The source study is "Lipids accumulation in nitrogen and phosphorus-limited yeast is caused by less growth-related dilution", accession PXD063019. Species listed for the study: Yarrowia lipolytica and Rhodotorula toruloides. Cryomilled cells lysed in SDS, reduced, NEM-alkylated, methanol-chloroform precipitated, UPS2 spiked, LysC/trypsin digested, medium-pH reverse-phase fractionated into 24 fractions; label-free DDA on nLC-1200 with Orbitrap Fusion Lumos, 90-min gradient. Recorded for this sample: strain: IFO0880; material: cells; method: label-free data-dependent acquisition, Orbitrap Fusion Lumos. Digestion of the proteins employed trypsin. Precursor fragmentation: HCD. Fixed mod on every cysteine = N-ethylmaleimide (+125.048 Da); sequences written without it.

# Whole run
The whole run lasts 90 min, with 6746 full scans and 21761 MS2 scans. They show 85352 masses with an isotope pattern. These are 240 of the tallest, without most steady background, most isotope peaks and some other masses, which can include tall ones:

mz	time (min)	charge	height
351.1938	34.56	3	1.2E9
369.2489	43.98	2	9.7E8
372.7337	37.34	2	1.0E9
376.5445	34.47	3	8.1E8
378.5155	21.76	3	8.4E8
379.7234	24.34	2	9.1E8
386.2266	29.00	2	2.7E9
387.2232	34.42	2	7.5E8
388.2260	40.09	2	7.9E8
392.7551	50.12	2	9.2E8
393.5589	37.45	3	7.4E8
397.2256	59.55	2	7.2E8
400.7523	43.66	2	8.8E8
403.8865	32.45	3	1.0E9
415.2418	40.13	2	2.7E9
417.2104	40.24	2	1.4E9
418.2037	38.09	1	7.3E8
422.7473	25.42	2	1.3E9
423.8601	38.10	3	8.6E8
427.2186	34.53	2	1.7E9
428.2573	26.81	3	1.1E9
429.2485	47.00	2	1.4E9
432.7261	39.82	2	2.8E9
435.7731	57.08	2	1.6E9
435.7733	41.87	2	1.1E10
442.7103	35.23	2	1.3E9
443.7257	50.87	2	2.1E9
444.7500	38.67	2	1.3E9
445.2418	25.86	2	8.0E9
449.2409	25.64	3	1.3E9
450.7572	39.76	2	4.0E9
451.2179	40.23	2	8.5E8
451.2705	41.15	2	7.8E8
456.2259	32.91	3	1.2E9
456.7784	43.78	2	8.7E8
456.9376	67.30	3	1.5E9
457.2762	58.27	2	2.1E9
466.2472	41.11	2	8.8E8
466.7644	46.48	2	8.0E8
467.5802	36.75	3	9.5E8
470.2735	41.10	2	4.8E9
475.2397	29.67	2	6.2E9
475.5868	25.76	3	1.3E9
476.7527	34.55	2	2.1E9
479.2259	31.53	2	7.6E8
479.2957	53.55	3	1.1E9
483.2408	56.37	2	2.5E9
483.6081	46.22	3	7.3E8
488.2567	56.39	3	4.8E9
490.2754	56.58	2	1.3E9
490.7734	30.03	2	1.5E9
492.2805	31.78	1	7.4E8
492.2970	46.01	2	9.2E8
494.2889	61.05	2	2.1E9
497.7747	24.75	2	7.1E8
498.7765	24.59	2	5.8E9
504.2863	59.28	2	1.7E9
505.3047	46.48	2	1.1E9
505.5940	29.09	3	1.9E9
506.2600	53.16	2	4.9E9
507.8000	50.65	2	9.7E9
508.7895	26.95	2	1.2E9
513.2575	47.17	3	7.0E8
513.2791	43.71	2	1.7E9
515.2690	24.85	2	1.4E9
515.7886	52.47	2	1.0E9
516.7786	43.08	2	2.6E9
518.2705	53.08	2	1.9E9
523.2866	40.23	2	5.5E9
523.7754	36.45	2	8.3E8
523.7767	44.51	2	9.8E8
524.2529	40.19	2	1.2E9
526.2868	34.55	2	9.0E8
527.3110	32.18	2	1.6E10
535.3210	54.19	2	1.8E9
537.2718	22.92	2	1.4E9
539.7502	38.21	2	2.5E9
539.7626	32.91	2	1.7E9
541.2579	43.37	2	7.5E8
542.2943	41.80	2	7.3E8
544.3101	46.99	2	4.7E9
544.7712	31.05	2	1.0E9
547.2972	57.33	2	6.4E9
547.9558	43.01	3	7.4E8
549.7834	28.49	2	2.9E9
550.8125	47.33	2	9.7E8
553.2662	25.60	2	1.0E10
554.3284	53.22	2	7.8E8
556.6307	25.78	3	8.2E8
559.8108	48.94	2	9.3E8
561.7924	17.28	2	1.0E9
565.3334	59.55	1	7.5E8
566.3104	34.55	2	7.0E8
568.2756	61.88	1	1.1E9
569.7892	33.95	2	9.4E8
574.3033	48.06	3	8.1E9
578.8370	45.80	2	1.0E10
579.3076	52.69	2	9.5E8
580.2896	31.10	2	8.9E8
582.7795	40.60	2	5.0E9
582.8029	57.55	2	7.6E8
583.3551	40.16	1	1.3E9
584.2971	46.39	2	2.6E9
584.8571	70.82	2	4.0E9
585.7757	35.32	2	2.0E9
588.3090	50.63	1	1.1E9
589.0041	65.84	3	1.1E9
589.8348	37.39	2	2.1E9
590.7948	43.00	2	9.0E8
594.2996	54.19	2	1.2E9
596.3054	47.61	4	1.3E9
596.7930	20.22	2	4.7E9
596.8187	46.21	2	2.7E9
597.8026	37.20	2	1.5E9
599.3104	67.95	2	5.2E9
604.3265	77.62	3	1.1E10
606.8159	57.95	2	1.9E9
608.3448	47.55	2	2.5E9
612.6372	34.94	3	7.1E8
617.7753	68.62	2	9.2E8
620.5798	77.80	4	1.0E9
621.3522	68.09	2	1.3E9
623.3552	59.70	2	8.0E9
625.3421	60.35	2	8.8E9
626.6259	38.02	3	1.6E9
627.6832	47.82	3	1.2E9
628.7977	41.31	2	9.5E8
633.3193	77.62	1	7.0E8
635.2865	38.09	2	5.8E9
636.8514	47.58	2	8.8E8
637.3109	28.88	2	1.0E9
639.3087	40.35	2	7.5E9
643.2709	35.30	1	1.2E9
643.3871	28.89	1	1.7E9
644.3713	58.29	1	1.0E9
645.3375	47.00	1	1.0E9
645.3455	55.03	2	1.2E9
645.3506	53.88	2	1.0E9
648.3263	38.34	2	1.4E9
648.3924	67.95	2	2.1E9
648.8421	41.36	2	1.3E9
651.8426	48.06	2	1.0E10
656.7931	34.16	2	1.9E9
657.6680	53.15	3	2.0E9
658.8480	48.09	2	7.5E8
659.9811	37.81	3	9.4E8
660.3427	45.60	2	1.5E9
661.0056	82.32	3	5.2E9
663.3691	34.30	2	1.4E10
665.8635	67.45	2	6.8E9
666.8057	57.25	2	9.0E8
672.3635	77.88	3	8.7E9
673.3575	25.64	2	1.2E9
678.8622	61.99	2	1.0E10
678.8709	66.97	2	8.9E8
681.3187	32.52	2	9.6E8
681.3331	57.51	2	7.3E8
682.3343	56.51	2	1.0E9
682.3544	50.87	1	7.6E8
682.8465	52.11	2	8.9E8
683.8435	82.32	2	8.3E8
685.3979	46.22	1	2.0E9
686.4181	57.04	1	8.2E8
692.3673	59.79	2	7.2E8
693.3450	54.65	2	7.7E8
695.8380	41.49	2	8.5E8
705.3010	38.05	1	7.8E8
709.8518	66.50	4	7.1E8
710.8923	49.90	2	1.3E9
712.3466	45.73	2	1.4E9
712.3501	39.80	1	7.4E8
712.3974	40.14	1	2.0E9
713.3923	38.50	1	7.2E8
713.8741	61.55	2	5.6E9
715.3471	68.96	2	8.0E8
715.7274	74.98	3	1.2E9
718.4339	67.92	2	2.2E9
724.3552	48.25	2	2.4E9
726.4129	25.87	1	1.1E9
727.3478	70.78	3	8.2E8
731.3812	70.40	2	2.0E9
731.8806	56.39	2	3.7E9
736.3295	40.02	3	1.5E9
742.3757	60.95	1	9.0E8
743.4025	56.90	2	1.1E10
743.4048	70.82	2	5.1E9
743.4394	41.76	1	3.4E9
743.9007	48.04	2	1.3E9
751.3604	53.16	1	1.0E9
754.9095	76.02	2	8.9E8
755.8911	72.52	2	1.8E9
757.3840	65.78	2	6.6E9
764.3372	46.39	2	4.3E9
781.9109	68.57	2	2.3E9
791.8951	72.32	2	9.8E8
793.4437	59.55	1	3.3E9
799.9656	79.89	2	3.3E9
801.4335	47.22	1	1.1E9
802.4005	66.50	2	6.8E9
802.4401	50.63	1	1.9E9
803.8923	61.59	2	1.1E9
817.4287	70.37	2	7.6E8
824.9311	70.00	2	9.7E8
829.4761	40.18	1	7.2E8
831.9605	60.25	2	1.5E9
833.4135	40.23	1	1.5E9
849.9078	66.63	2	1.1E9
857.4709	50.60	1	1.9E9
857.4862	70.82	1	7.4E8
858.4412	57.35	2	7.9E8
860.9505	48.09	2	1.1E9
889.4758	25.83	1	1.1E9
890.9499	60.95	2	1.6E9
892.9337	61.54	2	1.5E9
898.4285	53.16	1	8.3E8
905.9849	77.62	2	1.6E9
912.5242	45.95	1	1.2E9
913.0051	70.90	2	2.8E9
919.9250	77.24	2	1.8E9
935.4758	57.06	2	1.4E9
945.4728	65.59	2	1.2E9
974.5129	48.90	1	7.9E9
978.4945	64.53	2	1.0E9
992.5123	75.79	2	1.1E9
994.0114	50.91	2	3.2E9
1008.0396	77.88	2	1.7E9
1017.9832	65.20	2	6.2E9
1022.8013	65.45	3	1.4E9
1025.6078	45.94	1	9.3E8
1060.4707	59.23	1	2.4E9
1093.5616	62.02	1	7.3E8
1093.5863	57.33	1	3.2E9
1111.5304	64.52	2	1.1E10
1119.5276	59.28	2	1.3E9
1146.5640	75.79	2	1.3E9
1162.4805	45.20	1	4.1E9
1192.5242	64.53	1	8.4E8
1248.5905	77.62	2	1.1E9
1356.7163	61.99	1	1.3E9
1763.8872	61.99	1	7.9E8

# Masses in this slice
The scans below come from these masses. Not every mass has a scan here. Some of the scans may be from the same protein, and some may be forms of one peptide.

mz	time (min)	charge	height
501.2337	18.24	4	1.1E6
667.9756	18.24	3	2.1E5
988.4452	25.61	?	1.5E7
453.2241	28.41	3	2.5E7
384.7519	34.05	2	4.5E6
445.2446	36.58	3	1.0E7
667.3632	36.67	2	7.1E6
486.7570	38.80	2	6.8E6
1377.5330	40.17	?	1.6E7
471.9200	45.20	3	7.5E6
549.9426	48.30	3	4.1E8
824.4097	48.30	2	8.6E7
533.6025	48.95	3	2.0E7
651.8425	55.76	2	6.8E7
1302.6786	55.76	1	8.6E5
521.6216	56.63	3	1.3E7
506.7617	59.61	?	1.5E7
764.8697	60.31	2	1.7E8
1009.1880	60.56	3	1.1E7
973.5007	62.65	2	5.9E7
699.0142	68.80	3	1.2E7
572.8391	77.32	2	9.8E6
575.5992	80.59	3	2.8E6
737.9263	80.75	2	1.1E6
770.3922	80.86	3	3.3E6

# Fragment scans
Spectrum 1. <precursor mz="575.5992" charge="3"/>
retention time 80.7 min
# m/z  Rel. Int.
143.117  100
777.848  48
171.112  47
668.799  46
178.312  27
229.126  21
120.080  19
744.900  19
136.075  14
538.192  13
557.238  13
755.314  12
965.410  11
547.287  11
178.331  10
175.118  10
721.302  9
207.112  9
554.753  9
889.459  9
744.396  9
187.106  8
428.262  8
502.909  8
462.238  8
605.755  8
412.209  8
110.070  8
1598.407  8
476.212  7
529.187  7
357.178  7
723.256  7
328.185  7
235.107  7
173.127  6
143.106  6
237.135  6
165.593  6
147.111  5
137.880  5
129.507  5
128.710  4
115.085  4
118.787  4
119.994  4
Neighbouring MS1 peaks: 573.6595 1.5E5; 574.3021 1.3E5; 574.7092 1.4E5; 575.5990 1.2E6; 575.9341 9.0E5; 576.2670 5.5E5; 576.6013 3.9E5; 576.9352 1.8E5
Peptide matches: none found

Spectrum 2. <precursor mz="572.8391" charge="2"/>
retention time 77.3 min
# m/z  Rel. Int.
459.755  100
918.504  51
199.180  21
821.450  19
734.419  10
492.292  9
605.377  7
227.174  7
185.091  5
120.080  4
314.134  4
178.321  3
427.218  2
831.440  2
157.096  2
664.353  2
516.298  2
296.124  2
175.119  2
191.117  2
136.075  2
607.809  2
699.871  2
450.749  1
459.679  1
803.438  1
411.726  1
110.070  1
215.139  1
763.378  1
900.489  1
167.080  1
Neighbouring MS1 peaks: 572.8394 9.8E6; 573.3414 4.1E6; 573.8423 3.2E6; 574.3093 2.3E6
Peptide matches: {"LLPSELGFLR": "confident, 99%"}
Protein: ATP-dependent RNA helicase (RHTO0S_02e02652g, A0A061AME2)
Assignments: 175.119 is y1 | 492.292 is y4 | 605.377 is y5 | 734.419 is y6 | 821.450 is y7 | 918.504 is y8 | 459.755 is y8++ | 516.298 is y9++ | 227.174 is b2 | 803.438 is y7-H2O | 900.489 is y8-H2O | 450.749 is y8-H2O++ | 199.180 is a2 | 157.096 is internal PS-CO | 167.080 is internal PS-H2O | 185.091 is internal PS | 296.124 is internal PSE-H2O | 314.134 is internal PSE | 427.218 is internal LPSE | 120.080 is imm F

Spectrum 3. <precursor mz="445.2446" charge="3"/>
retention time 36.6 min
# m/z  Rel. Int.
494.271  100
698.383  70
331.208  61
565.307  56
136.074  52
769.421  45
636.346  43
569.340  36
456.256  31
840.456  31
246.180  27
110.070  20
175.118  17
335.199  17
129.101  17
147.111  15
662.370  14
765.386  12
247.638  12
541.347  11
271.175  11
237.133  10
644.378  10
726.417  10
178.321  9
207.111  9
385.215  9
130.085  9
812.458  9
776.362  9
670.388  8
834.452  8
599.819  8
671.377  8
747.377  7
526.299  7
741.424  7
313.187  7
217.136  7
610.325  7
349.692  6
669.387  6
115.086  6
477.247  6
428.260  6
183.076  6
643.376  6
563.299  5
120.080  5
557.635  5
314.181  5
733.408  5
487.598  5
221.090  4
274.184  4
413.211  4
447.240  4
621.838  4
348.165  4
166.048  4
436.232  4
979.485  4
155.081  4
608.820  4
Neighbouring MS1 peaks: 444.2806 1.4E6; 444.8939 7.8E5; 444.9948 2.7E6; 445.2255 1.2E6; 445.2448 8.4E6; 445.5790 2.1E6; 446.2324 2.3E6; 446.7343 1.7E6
Peptide matches: {"VREALEAAYGVR": "confident, 99%"}
Protein: chitin synthase (AAT19DRAFT_8908, A0A2T0AIQ8)
Assignments: 175.118 is y1 | 274.184 is y2 | 331.208 is y3 | 494.271 is y4 | 247.638 is y4++ | 565.307 is y5 | 636.346 is y6 | 765.386 is y7 | 385.215 is b3 | 456.256 is b4 | 569.340 is b5 | 698.383 is b6 | 349.692 is b6++ | 769.421 is b7 | 840.456 is b8 | 314.181 is y3-NH3 | 477.247 is y4-NH3 | 747.377 is y7-H2O | 608.820 is y11-H2O++ | 120.080 is b2-NH3++ | 428.260 is a4 | 541.347 is a5 | 670.388 is a6 | 741.424 is a7 | 812.458 is a8 | 221.090 is internal YG | 136.074 is imm Y

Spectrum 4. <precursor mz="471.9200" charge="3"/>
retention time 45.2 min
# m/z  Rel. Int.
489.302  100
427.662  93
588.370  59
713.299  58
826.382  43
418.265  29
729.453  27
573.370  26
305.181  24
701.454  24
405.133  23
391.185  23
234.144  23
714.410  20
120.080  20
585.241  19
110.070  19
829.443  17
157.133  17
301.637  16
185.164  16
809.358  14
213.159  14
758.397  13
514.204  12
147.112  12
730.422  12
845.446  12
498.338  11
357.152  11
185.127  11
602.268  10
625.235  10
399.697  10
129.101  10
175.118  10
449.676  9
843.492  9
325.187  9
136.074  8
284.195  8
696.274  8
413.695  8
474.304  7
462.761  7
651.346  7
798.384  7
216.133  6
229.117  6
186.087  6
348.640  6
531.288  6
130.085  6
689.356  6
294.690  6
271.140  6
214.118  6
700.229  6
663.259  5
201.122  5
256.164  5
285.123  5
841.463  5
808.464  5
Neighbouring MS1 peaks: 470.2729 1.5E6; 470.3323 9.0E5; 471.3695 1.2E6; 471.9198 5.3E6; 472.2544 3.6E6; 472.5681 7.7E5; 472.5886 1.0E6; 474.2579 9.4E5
Peptide matches: {"FNHDAQLVALASK": "confident, 99%"}
Protein: Uncharacterized protein (AAT19DRAFT_14731, A0A2T0A8N6)
Assignments: 147.112 is y1 | 234.144 is y2 | 305.181 is y3 | 418.265 is y4 | 489.302 is y5 | 588.370 is y6 | 294.690 is y6++ | 701.454 is y7 | 514.204 is b4 | 585.241 is b5 | 713.299 is b6 | 357.152 is b6++ | 826.382 is b7 | 413.695 is b7++ | 129.101 is y1-H2O | 130.085 is y1-NH3 | 216.133 is y2-H2O | 201.122 is y4-NH3++ | 696.274 is b6-NH3 | 348.640 is b6-NH3++ | 809.358 is b7-NH3 | 798.384 is a7 | 157.133 is internal AL-CO | 185.127 is internal AL | 185.164 is internal LV-CO | 213.159 is internal LV | 256.164 is internal ALA | 284.195 is internal LVA | 110.070 is imm H | 120.080 is imm F

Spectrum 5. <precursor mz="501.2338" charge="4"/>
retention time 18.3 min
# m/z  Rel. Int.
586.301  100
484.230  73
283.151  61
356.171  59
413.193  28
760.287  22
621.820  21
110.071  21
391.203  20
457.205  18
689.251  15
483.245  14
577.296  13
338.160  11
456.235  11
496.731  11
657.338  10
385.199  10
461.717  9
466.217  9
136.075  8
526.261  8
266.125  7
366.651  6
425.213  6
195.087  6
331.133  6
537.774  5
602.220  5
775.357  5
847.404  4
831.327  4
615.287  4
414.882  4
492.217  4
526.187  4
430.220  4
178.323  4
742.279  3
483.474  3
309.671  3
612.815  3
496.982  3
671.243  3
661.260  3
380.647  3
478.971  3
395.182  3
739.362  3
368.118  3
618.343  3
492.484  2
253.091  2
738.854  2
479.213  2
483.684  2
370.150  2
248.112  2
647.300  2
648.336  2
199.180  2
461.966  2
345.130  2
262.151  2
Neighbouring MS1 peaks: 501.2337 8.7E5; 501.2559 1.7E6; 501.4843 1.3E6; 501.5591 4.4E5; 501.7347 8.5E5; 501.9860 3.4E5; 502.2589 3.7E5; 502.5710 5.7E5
Peptide matches: {"ASHDDYAAPARPSHTYSR": "confident, 99%"}
Protein: chitin synthase (AAT19DRAFT_8908, A0A2T0AIQ8)
Assignments: 262.151 is y2 | 425.213 is y3 | 526.261 is y4 | 847.404 is y7 | 537.774 is y9++ | 586.301 is y10++ | 391.203 is y10+++ | 621.820 is y11++ | 414.882 is y11+++ | 657.338 is y12++ | 615.287 is y16+++ | 461.717 is y16++++ | 483.474 is y17++++ | 526.187 is b5 | 689.251 is b6 | 345.130 is b6++ | 760.287 is b7 | 380.647 is b7++ | 831.327 is b8 | 577.296 is y10-H2O++ | 612.815 is y11-H2O++ | 648.336 is y12-H2O++ | 671.243 is b6-H2O | 742.279 is b7-H2O | 661.260 is a6 | 496.731 is parent-H2O++++ | 496.982 is parent-NH3++++ | 253.091 is internal HD | 368.118 is internal HDD | 110.071 is imm H | 136.075 is imm Y | 461.966 is y16++++ 13C

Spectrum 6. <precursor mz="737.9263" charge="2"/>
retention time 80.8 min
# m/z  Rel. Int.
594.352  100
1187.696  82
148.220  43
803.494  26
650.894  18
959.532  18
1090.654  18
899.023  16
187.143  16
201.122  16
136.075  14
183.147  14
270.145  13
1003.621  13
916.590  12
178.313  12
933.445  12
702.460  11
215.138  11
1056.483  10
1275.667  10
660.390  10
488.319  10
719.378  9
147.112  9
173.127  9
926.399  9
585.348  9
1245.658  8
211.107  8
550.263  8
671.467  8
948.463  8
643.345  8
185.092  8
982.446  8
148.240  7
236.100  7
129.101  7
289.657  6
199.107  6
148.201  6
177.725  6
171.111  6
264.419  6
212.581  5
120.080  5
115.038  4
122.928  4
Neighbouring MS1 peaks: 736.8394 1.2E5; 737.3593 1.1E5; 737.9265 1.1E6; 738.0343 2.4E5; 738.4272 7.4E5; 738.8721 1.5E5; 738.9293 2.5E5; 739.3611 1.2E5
Peptide matches: {"SSLPSSLTTISLLR": "confident, 99%"}
Protein: Calcineurin-like phosphoesterase domain-containing protein (AAT19DRAFT_11308, A0A2S9ZXQ6)
Assignments: 488.319 is y4 | 702.460 is y6 | 803.494 is y7 | 916.590 is y8 | 1003.621 is y9 | 1090.654 is y10 | 1187.696 is y11 | 594.352 is y11++ | 650.894 is y12++ | 585.348 is y11-H2O++ | 270.145 is b3-H2O | 173.127 is internal SL-CO | 185.092 is internal PS | 187.143 is internal LT-CO | 201.122 is internal SL | 215.138 is internal LT

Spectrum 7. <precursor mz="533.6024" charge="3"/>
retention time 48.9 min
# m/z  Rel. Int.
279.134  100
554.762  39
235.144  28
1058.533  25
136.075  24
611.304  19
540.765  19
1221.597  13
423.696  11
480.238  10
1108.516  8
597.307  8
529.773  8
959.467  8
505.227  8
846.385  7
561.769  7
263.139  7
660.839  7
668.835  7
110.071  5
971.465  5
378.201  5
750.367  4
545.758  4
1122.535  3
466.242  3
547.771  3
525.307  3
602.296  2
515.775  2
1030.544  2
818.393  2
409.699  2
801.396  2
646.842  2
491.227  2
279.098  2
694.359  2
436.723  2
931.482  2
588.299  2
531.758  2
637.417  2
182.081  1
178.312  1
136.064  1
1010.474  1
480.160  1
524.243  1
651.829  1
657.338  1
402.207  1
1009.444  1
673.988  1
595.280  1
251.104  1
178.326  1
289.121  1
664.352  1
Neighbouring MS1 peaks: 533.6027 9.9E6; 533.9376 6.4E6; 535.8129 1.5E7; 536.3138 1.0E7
Peptide matches: {"VYSGLHEAGGHIVPY": "confident, 99%"}
Protein: chitin synthase (AAT19DRAFT_8908, A0A2T0AIQ8)
Assignments: 182.081 is y1 | 279.134 is y2 | 378.201 is y3 | 668.835 is y13++ | 750.367 is y14++ | 263.139 is b2 | 657.338 is b6 | 971.465 is b10 | 1108.516 is b11 | 554.762 is b11++ | 1221.597 is b12 | 611.304 is b12++ | 660.839 is b13++ | 545.758 is b11-H2O++ | 602.296 is b12-H2O++ | 651.829 is b13-H2O++ | 235.144 is a2 | 251.104 is internal YS | 110.071 is imm H | 136.075 is imm Y

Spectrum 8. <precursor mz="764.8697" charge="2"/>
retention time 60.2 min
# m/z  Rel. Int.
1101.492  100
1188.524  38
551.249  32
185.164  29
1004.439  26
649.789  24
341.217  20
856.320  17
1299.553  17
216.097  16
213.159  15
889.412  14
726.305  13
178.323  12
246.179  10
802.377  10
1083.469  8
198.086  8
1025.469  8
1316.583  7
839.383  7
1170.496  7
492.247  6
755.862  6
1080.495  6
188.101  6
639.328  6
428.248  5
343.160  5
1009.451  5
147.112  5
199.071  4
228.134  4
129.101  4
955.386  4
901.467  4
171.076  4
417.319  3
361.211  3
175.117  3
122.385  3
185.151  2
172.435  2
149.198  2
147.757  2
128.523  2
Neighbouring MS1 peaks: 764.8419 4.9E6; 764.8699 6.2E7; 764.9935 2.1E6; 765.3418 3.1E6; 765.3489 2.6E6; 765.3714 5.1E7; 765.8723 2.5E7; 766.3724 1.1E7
Peptide matches: unknown

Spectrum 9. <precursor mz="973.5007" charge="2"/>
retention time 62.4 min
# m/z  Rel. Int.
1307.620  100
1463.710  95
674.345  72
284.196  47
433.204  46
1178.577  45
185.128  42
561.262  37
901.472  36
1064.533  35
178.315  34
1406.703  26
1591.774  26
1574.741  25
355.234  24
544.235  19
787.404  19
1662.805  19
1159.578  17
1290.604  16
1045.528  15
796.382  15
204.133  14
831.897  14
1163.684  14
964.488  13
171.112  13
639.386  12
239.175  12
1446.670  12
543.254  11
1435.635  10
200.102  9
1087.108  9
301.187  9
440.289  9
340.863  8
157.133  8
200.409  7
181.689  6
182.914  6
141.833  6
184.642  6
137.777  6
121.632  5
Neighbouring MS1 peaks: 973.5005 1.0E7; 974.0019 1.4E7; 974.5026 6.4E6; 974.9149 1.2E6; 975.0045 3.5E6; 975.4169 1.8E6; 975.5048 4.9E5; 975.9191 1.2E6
Peptide matches: {"IAVAQGVENYNILQNN[Deamidated]GK": "probable, 95%", "IAVAQGVENYNILQN[Deamidated]NGK": "unlikely, 5%"}
Localization is not certain.
Protein: Adenosine 5'-monophosphoramidase HNT1 (Rt10032_c10g4173, A0A511KJW9)
Assignments under the best match: 204.133 is y2 | 433.204 is y4 | 561.262 is y5 | 674.345 is y6 | 901.472 is y8 | 1064.533 is y9 | 1178.577 is y10 | 1307.620 is y11 | 1463.710 is y13 | 1591.774 is y14 | 796.382 is y14++ | 1662.805 is y15 | 831.897 is y15++ | 185.128 is b2 | 284.196 is b3 | 355.234 is b4 | 639.386 is b7 | 1045.528 is b10 | 1159.578 is b11 | 544.235 is y5-NH3 | 1290.604 is y11-NH3 | 1446.670 is y13-NH3 | 1574.741 is y14-NH3 | 157.133 is a2 | 964.488 is parent-H2O++ | 171.112 is internal AV | 200.102 is internal AQ

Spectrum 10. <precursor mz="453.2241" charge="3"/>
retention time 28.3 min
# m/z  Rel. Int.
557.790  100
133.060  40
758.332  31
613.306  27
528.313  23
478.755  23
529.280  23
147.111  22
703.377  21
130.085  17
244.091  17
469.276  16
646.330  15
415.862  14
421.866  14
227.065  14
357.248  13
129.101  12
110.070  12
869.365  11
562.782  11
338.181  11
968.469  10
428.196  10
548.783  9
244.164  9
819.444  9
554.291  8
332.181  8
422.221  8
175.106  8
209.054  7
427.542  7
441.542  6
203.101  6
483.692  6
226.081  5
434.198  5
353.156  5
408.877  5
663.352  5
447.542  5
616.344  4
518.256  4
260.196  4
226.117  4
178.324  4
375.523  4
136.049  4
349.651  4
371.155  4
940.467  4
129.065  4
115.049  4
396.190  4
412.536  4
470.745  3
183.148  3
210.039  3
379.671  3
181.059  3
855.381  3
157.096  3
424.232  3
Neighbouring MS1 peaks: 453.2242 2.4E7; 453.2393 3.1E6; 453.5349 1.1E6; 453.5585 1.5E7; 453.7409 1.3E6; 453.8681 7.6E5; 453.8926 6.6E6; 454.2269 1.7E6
Peptide matches: unassigned

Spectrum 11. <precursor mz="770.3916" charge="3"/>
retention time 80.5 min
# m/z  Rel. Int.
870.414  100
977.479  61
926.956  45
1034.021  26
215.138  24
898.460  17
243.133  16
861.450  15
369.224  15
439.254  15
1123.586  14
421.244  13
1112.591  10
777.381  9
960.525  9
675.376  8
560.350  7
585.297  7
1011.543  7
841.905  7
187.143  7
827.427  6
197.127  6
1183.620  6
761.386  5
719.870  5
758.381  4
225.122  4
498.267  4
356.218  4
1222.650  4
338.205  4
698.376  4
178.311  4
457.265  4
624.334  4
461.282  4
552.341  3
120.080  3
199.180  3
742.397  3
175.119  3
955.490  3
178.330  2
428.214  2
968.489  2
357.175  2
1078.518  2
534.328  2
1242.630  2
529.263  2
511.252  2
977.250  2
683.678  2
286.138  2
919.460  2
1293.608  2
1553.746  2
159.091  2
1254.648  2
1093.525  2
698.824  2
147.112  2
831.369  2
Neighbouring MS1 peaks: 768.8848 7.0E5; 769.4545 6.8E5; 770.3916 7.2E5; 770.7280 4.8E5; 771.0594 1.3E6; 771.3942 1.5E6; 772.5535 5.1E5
Peptide matches: {"ELLTLGEDSEVYVWDVGTRK": "confident, 99%"}
Protein: Uncharacterized protein (AAT19DRAFT_14731, A0A2T0A8N6)
Assignments: 147.112 is y1 | 461.282 is y4 | 560.350 is y5 | 675.376 is y6 | 861.450 is y7 | 960.525 is y8 | 1123.586 is y9 | 1222.650 is y10 | 719.870 is y12++ | 1553.746 is y13 | 777.381 is y13++ | 841.905 is y14++ | 870.414 is y15++ | 926.956 is y16++ | 977.479 is y17++ | 1034.021 is y18++ | 243.133 is b2 | 356.218 is b3 | 457.265 is b4 | 225.122 is b2-H2O | 338.205 is b3-H2O | 439.254 is b4-H2O | 552.341 is b5-H2O | 215.138 is a2 | 159.091 is imm W
Further peaks fit a co-eluting peptide: GDLAATLAELSEPPR, 2+, precursor 770.40. Ions: 175.119 is y1 | 286.138 is b3 | 357.175 is b4 | 369.224 is y3 | 428.214 is b5 | 498.267 is y4 | 529.263 is b6 | 585.297 is y5 | 827.427 is y7 | 898.460 is y8 | 1011.543 is y9 | 1112.591 is y10

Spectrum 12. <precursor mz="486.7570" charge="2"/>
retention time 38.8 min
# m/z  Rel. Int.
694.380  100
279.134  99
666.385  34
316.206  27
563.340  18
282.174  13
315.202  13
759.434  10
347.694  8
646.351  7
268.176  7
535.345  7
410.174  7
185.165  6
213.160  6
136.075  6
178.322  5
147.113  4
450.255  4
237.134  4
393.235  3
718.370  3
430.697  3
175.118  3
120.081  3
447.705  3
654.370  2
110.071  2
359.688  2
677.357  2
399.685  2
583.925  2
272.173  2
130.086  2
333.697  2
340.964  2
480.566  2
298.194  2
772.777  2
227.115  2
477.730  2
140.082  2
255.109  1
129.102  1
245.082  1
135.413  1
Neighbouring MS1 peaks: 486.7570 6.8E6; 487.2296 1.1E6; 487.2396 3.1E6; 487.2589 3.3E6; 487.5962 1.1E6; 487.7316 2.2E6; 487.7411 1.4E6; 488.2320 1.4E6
Peptide matches: {"RVHGLMPY": "probable, 90%"}
Protein: Phox-like domain-containing protein (Rt10032_c10g4071, A0A511KKS6)
Assignments: 279.134 is y2 | 410.174 is y3 | 393.235 is b3 | 450.255 is b4 | 563.340 is b5 | 282.174 is b5++ | 694.380 is b6 | 347.694 is b6++ | 677.357 is b6-NH3 | 535.345 is a5 | 666.385 is a6 | 237.134 is internal VH | 110.071 is imm H | 136.075 is imm Y

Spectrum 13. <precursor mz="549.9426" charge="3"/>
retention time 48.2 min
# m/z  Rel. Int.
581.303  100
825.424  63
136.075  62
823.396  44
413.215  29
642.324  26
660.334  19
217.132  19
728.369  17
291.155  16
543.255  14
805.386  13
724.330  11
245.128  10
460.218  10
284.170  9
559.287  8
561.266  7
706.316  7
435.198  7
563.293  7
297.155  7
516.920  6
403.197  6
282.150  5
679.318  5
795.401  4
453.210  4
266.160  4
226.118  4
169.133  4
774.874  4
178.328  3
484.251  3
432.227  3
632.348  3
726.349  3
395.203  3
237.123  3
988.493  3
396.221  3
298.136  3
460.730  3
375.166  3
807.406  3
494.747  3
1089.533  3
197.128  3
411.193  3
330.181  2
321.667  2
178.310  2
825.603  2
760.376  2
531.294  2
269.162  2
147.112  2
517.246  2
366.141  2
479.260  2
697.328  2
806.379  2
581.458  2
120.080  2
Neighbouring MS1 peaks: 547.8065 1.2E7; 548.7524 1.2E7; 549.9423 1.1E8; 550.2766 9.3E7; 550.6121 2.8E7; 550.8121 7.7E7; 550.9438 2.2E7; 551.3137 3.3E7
Peptide matches: {"VPAGAYTYPFPAEHK": "confident, 99%"}
Protein: Large ribosomal subunit protein mL46 (FGENESH: predicted gene_4.191, A0A0K3C9W5)
Assignments: 147.112 is y1 | 284.170 is y2 | 413.215 is y3 | 484.251 is y4 | 581.303 is y5 | 291.155 is y5++ | 728.369 is y6 | 825.424 is y7 | 988.493 is y8 | 494.747 is y8++ | 1089.533 is y9 | 726.349 is y13++ | 774.874 is y14++ | 516.920 is y14+++ | 197.128 is b2 | 396.221 is b5 | 559.287 is b6 | 660.334 is b7 | 823.396 is b8 | 266.160 is y2-H2O | 395.203 is y3-H2O | 563.293 is y5-H2O | 282.150 is y5-H2O++ | 807.406 is y7-H2O | 642.324 is b7-H2O | 805.386 is b8-H2O | 169.133 is a2 | 531.294 is a6 | 795.401 is a8 | 217.132 is internal PF-CO | 226.118 is internal PAG | 245.128 is internal PF | 297.155 is internal PAGA | 298.136 is internal PAE | 435.198 is internal PAEH | 460.218 is internal PAGAY | 561.266 is internal PAGAYT | 679.318 is internal PFPAEH | 120.080 is imm F | 136.075 is imm Y

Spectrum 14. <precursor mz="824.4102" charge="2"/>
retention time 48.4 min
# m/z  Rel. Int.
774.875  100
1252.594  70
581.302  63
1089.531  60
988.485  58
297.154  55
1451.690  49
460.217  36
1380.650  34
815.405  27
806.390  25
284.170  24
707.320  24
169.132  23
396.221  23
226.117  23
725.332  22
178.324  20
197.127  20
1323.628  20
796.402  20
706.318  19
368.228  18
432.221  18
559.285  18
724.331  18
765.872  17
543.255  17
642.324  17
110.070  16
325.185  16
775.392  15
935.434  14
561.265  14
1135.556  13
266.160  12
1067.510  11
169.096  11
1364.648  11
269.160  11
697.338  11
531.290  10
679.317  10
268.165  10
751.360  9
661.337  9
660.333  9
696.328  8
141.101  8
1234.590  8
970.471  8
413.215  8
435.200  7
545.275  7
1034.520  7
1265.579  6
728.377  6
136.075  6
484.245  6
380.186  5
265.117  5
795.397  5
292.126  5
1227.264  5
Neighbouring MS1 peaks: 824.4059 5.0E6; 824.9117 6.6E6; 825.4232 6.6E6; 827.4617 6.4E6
The same neutral mass as scan 13, at another charge and at about the same time. Shared peaks include that scan's y2, y3, y4, y5, y6, y8, y9 and y14++.
Peptide matches: {"VPAGAYTYPFPAEHK": "probable, 95%"}
Protein: Large ribosomal subunit protein mL46 (FGENESH: predicted gene_4.191, A0A0K3C9W5)
Assignments: 284.170 is y2 | 413.215 is y3 | 484.245 is y4 | 581.302 is y5 | 728.377 is y6 | 988.485 is y8 | 1089.531 is y9 | 545.275 is y9++ | 1252.594 is y10 | 1323.628 is y11 | 1380.650 is y12 | 1451.690 is y13 | 774.875 is y14++ | 197.127 is b2 | 268.165 is b3 | 325.185 is b4 | 396.221 is b5 | 559.285 is b6 | 660.333 is b7 | 1067.510 is b10 | 1364.648 is b13 | 751.360 is b14++ | 266.160 is y2-H2O | 970.471 is y8-H2O | 1234.590 is y10-H2O | 765.872 is y14-H2O++ | 642.324 is b7-H2O | 169.132 is a2 | 368.228 is a5 | 531.290 is a6 | 815.405 is parent-H2O++ | 141.101 is internal PA-CO | 169.096 is internal PA | 226.117 is internal PAG | 265.117 is internal YT | 292.126 is internal GAY | 297.154 is internal PAGA | 435.200 is internal PAEH | 460.217 is internal PAGAY | 561.265 is internal PAGAYT | 679.317 is internal PFPAEH | 110.070 is imm H | 136.075 is imm Y

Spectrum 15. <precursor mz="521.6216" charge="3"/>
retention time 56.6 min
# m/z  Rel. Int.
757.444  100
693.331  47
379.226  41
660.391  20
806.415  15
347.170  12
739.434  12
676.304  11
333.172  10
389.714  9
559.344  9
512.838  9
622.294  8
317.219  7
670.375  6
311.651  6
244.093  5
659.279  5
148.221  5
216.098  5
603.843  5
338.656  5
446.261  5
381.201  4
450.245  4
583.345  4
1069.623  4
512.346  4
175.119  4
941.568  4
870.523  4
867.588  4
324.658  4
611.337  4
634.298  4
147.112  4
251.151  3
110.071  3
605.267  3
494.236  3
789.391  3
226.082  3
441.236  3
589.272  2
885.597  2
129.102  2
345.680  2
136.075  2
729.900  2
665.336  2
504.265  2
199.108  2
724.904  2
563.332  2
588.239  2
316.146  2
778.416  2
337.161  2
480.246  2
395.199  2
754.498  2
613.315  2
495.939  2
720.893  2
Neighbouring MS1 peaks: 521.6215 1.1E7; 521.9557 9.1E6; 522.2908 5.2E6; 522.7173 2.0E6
Peptide matches: {"NEIHQALPTLEGLK": "confident, 99%"}
Protein: BY PROTMAP: gi|342319478|gb|EGU11426.1| Proteophosphoglycan ppg4 [Rhodotorula glutinis ATCC 204091] (FGENESH: predicted gene_13.109, A0A0K3CN67)
Assignments: 147.112 is y1 | 317.219 is y3 | 446.261 is y4 | 559.344 is y5 | 660.391 is y6 | 757.444 is y7 | 379.226 is y7++ | 870.523 is y8 | 941.568 is y9 | 1069.623 is y10 | 603.843 is y11++ | 724.904 is y13++ | 244.093 is b2 | 494.236 is b4 | 622.294 is b5 | 311.651 is b5++ | 693.331 is b6 | 347.170 is b6++ | 806.415 is b7 | 129.102 is y1-H2O | 739.434 is y7-H2O | 226.082 is b2-H2O | 605.267 is b5-NH3 | 676.304 is b6-NH3 | 338.656 is b6-NH3++ | 789.391 is b7-NH3 | 395.199 is b7-NH3++ | 216.098 is a2 | 665.336 is a6 | 778.416 is a7 | 199.108 is internal PT | 251.151 is internal IH | 337.161 is internal HQA | 441.236 is internal PTLE | 450.245 is internal IHQA | 611.337 is internal PTLEGL | 110.071 is imm H

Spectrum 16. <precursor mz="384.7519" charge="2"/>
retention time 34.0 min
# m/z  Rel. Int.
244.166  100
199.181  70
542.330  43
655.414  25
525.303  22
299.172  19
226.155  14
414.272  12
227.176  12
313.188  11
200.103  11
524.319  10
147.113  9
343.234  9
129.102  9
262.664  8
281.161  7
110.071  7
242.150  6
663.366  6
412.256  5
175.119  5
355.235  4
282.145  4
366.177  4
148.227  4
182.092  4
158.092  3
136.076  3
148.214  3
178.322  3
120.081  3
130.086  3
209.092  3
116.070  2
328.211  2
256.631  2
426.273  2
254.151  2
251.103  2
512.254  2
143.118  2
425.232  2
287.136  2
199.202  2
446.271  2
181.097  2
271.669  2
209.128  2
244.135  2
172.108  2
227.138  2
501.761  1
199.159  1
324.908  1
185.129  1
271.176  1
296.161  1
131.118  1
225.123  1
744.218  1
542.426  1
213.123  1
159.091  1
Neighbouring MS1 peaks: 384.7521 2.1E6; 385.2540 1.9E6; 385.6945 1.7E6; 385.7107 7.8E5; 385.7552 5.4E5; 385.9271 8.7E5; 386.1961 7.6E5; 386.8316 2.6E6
Peptide matches: {"LLQAVPK": "confident, 99%"}
Protein: Proteophosphoglycan 5 (AAT19DRAFT_9191, A0A2T0AJD9)
Assignments: 147.113 is y1 | 244.166 is y2 | 343.234 is y3 | 414.272 is y4 | 542.330 is y5 | 271.669 is y5++ | 655.414 is y6 | 328.211 is y6++ | 227.176 is b2 | 355.235 is b3 | 426.273 is b4 | 129.102 is y1-H2O | 130.086 is y1-NH3 | 226.155 is y2-H2O | 227.138 is y2-NH3 | 525.303 is y5-NH3 | 199.181 is a2 | 172.108 is internal QA-CO | 200.103 is internal QA | 242.150 is internal LQ | 299.172 is internal QAV | 313.188 is internal LQA | 412.256 is internal LQAV

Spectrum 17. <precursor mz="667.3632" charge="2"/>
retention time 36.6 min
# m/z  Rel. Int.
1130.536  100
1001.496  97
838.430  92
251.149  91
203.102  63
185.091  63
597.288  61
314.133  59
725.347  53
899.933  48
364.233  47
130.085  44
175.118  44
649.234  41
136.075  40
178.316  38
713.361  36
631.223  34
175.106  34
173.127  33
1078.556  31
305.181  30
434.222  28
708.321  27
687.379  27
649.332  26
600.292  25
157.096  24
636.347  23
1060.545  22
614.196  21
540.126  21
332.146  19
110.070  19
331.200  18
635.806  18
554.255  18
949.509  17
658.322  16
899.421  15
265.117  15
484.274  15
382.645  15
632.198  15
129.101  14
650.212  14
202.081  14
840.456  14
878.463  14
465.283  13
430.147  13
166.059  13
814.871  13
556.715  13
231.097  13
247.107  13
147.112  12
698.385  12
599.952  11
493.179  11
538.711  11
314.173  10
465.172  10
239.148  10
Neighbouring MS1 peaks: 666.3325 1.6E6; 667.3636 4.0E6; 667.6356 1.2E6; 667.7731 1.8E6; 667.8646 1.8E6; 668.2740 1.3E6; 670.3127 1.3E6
Same neutral mass as scan 3, at another charge and at about the same time. Recurring here: that scan's b6, b8, y1 and y6.
Peptide matches: {"VREALEAAYGVR": "probable, 90%"}
Protein: chitin synthase (AAT19DRAFT_8908, A0A2T0AIQ8)
Assignments: 175.118 is y1 | 636.347 is y6 | 878.463 is y8 | 949.509 is y9 | 1078.556 is y10 | 698.385 is b6 | 840.456 is b8 | 1060.545 is b10 | 239.148 is b2-NH3 | 136.075 is imm Y

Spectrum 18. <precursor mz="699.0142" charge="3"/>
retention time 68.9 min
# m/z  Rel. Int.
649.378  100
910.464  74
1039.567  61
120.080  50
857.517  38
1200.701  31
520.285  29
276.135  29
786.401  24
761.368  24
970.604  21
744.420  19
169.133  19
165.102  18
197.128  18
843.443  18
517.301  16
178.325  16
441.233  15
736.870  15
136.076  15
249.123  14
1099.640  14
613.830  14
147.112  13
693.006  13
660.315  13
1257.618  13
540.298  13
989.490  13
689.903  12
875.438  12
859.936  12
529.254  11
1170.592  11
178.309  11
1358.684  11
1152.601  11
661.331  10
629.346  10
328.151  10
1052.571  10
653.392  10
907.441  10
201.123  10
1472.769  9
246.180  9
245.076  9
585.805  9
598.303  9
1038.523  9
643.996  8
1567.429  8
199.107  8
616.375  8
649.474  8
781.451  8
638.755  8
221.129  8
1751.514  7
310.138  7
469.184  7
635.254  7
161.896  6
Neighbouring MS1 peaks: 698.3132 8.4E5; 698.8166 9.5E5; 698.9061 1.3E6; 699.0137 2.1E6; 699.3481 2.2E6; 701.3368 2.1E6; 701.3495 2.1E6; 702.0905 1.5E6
Peptide matches: {"FQTFVNTSMPVVDYYRK": "confident, 99%"}
Protein: Uridylate kinase (AAT19DRAFT_13190, A0A2T0ADU5)
Assignments: 147.112 is y1 | 629.346 is y4 | 843.443 is y6 | 1039.567 is y8 | 520.285 is y8++ | 1170.592 is y9 | 585.805 is y9++ | 1257.618 is y10 | 1358.684 is y11 | 736.870 is y12++ | 786.401 is y13++ | 859.936 is y14++ | 910.464 is y15++ | 276.135 is b2 | 1152.601 is y9-H2O | 907.441 is b8-H2O | 693.006 is parent-H2O+++ | 120.080 is imm F | 136.076 is imm Y
Further peaks fit a co-eluting peptide: VPTELIQVGDVVK, 2+, precursor 698.90. Ions: 197.128 is b2 | 517.301 is y5 | 653.392 is b6 | 781.451 is b7 | 857.517 is y8 | 970.604 is y9 | 1052.571 is b10 | 1099.640 is y10

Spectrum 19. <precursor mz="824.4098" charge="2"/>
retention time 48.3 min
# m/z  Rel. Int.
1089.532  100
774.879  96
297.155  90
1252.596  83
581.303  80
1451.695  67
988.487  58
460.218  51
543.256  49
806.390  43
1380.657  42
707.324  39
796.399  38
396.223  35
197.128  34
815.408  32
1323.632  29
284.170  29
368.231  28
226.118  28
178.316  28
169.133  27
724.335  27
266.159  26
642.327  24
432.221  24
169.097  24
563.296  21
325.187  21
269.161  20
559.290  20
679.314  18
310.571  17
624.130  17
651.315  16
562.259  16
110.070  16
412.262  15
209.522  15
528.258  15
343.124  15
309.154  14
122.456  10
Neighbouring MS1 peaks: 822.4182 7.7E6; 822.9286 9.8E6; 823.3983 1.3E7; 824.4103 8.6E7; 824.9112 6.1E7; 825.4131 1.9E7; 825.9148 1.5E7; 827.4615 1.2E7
The same precursor as scan 14 and at about the same time. Shared peaks include that scan's y5, y8, y9, y10, y11, y12, y13 and y14++.
Peptide matches: {"VPAGAYTYPFPAEHK": "confident, 99%"}
Protein: Large ribosomal subunit protein mL46 (FGENESH: predicted gene_4.191, A0A0K3C9W5)
Assignments: 284.170 is y2 | 581.303 is y5 | 988.487 is y8 | 1089.532 is y9 | 1252.596 is y10 | 1323.632 is y11 | 1380.657 is y12 | 1451.695 is y13 | 774.879 is y14++ | 197.128 is b2 | 325.187 is b4 | 396.223 is b5 | 559.290 is b6 | 266.159 is y2-H2O | 563.296 is y5-H2O | 642.327 is b7-H2O | 169.133 is a2 | 368.231 is a5 | 815.408 is parent-H2O++ | 169.097 is internal PA | 226.118 is internal PAG | 297.155 is internal PAGA | 460.218 is internal PAGAY | 679.314 is internal PFPAEH | 110.070 is imm H

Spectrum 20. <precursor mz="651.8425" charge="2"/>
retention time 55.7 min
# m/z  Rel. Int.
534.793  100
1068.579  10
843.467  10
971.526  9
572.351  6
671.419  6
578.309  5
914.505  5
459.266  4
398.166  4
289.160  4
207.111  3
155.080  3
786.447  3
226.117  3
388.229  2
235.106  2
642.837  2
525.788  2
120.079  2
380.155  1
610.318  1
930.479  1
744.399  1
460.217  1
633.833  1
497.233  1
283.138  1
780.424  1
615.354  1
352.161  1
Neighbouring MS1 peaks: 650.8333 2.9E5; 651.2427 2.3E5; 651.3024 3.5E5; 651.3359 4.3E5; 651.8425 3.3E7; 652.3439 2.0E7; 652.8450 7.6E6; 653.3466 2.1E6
Peptide matches: {"FSPGAGDVLAVGGR": "confident, 99%"}
Protein: Uncharacterized protein (AAT19DRAFT_14731, A0A2T0A8N6)
Assignments: 289.160 is y3 | 388.229 is y4 | 459.266 is y5 | 572.351 is y6 | 671.419 is y7 | 786.447 is y8 | 843.467 is y9 | 914.505 is y10 | 971.526 is y11 | 1068.579 is y12 | 534.793 is y12++ | 578.309 is y13++ | 235.106 is b2 | 460.217 is b5 | 525.788 is y12-H2O++ | 207.111 is a2 | 642.837 is parent-H2O++ | 155.080 is internal PG | 226.117 is internal PGA | 283.138 is internal PGAG | 398.166 is internal PGAGD | 497.233 is internal PGAGDV | 120.079 is imm F

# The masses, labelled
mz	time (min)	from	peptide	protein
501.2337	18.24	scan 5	ASHDDYAAPARPSHTYSR	chitin synthase (A0A2T0AIQ8)
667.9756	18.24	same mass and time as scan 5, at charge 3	ASHDDYAAPARPSHTYSR	chitin synthase (A0A2T0AIQ8)
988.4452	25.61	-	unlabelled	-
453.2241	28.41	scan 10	unlabelled	-
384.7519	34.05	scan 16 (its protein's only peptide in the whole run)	LLQAVPK	Proteophosphoglycan 5 (A0A2T0AJD9) (rests on one peptide)
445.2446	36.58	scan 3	VREALEAAYGVR	chitin synthase (A0A2T0AIQ8)
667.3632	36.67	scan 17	VREALEAAYGVR	chitin synthase (A0A2T0AIQ8)
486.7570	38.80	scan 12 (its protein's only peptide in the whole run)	RVHGLMPY	Phox-like domain-containing protein (A0A511KKS6) (rests on one peptide)
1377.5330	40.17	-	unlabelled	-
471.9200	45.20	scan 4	FNHDAQLVALASK	Uncharacterized protein (A0A2T0A8N6)
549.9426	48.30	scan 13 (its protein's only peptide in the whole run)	VPAGAYTYPFPAEHK	Large ribosomal subunit protein mL46 (A0A0K3C9W5) (rests on one peptide)
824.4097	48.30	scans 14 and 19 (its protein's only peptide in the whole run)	VPAGAYTYPFPAEHK	Large ribosomal subunit protein mL46 (A0A0K3C9W5) (rests on one peptide)
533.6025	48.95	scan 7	VYSGLHEAGGHIVPY	chitin synthase (A0A2T0AIQ8)
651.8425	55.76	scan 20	FSPGAGDVLAVGGR	Uncharacterized protein (A0A2T0A8N6)
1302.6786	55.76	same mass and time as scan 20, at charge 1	FSPGAGDVLAVGGR	Uncharacterized protein (A0A2T0A8N6)
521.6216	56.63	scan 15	NEIHQALPTLEGLK	BY PROTMAP: gi|342319478|gb|EGU11426.1| Proteophosphoglycan ppg4 [Rhodotorula glutinis ATCC 204091] (A0A0K3CN67)
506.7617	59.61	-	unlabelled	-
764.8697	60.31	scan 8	unlabelled	-
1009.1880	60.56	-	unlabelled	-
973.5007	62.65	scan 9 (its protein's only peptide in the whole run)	IAVAQGVENYNILQNN[Deamidated]GK (site uncertain)	Adenosine 5'-monophosphoramidase HNT1 (A0A511KJW9) (rests on one peptide)
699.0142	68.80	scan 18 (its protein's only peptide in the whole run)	FQTFVNTSMPVVDYYRK	Uridylate kinase (A0A2T0ADU5) (rests on one peptide)
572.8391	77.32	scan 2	LLPSELGFLR	ATP-dependent RNA helicase (A0A061AME2)
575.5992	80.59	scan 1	unlabelled	-
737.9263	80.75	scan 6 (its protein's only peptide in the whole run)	SSLPSSLTTISLLR	Calcineurin-like phosphoesterase domain-containing protein (A0A2S9ZXQ6) (rests on one peptide)
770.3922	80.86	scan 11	ELLTLGEDSEVYVWDVGTRK	Uncharacterized protein (A0A2T0A8N6)

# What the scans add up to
- Scans 3, 5, 7 and 17: 3 peptides of chitin synthase (AAT19DRAFT_8908, A0A2T0AIQ8). These scans cover residues 1368-1382, 1872-1889 and 1945-1956 of its 1976 residues.
- Scans 4, 11 and 20: 3 peptides of Uncharacterized protein (AAT19DRAFT_14731, A0A2T0A8N6). These scans cover residues 558-571, 612-631 and 700-712 of its 781 residues.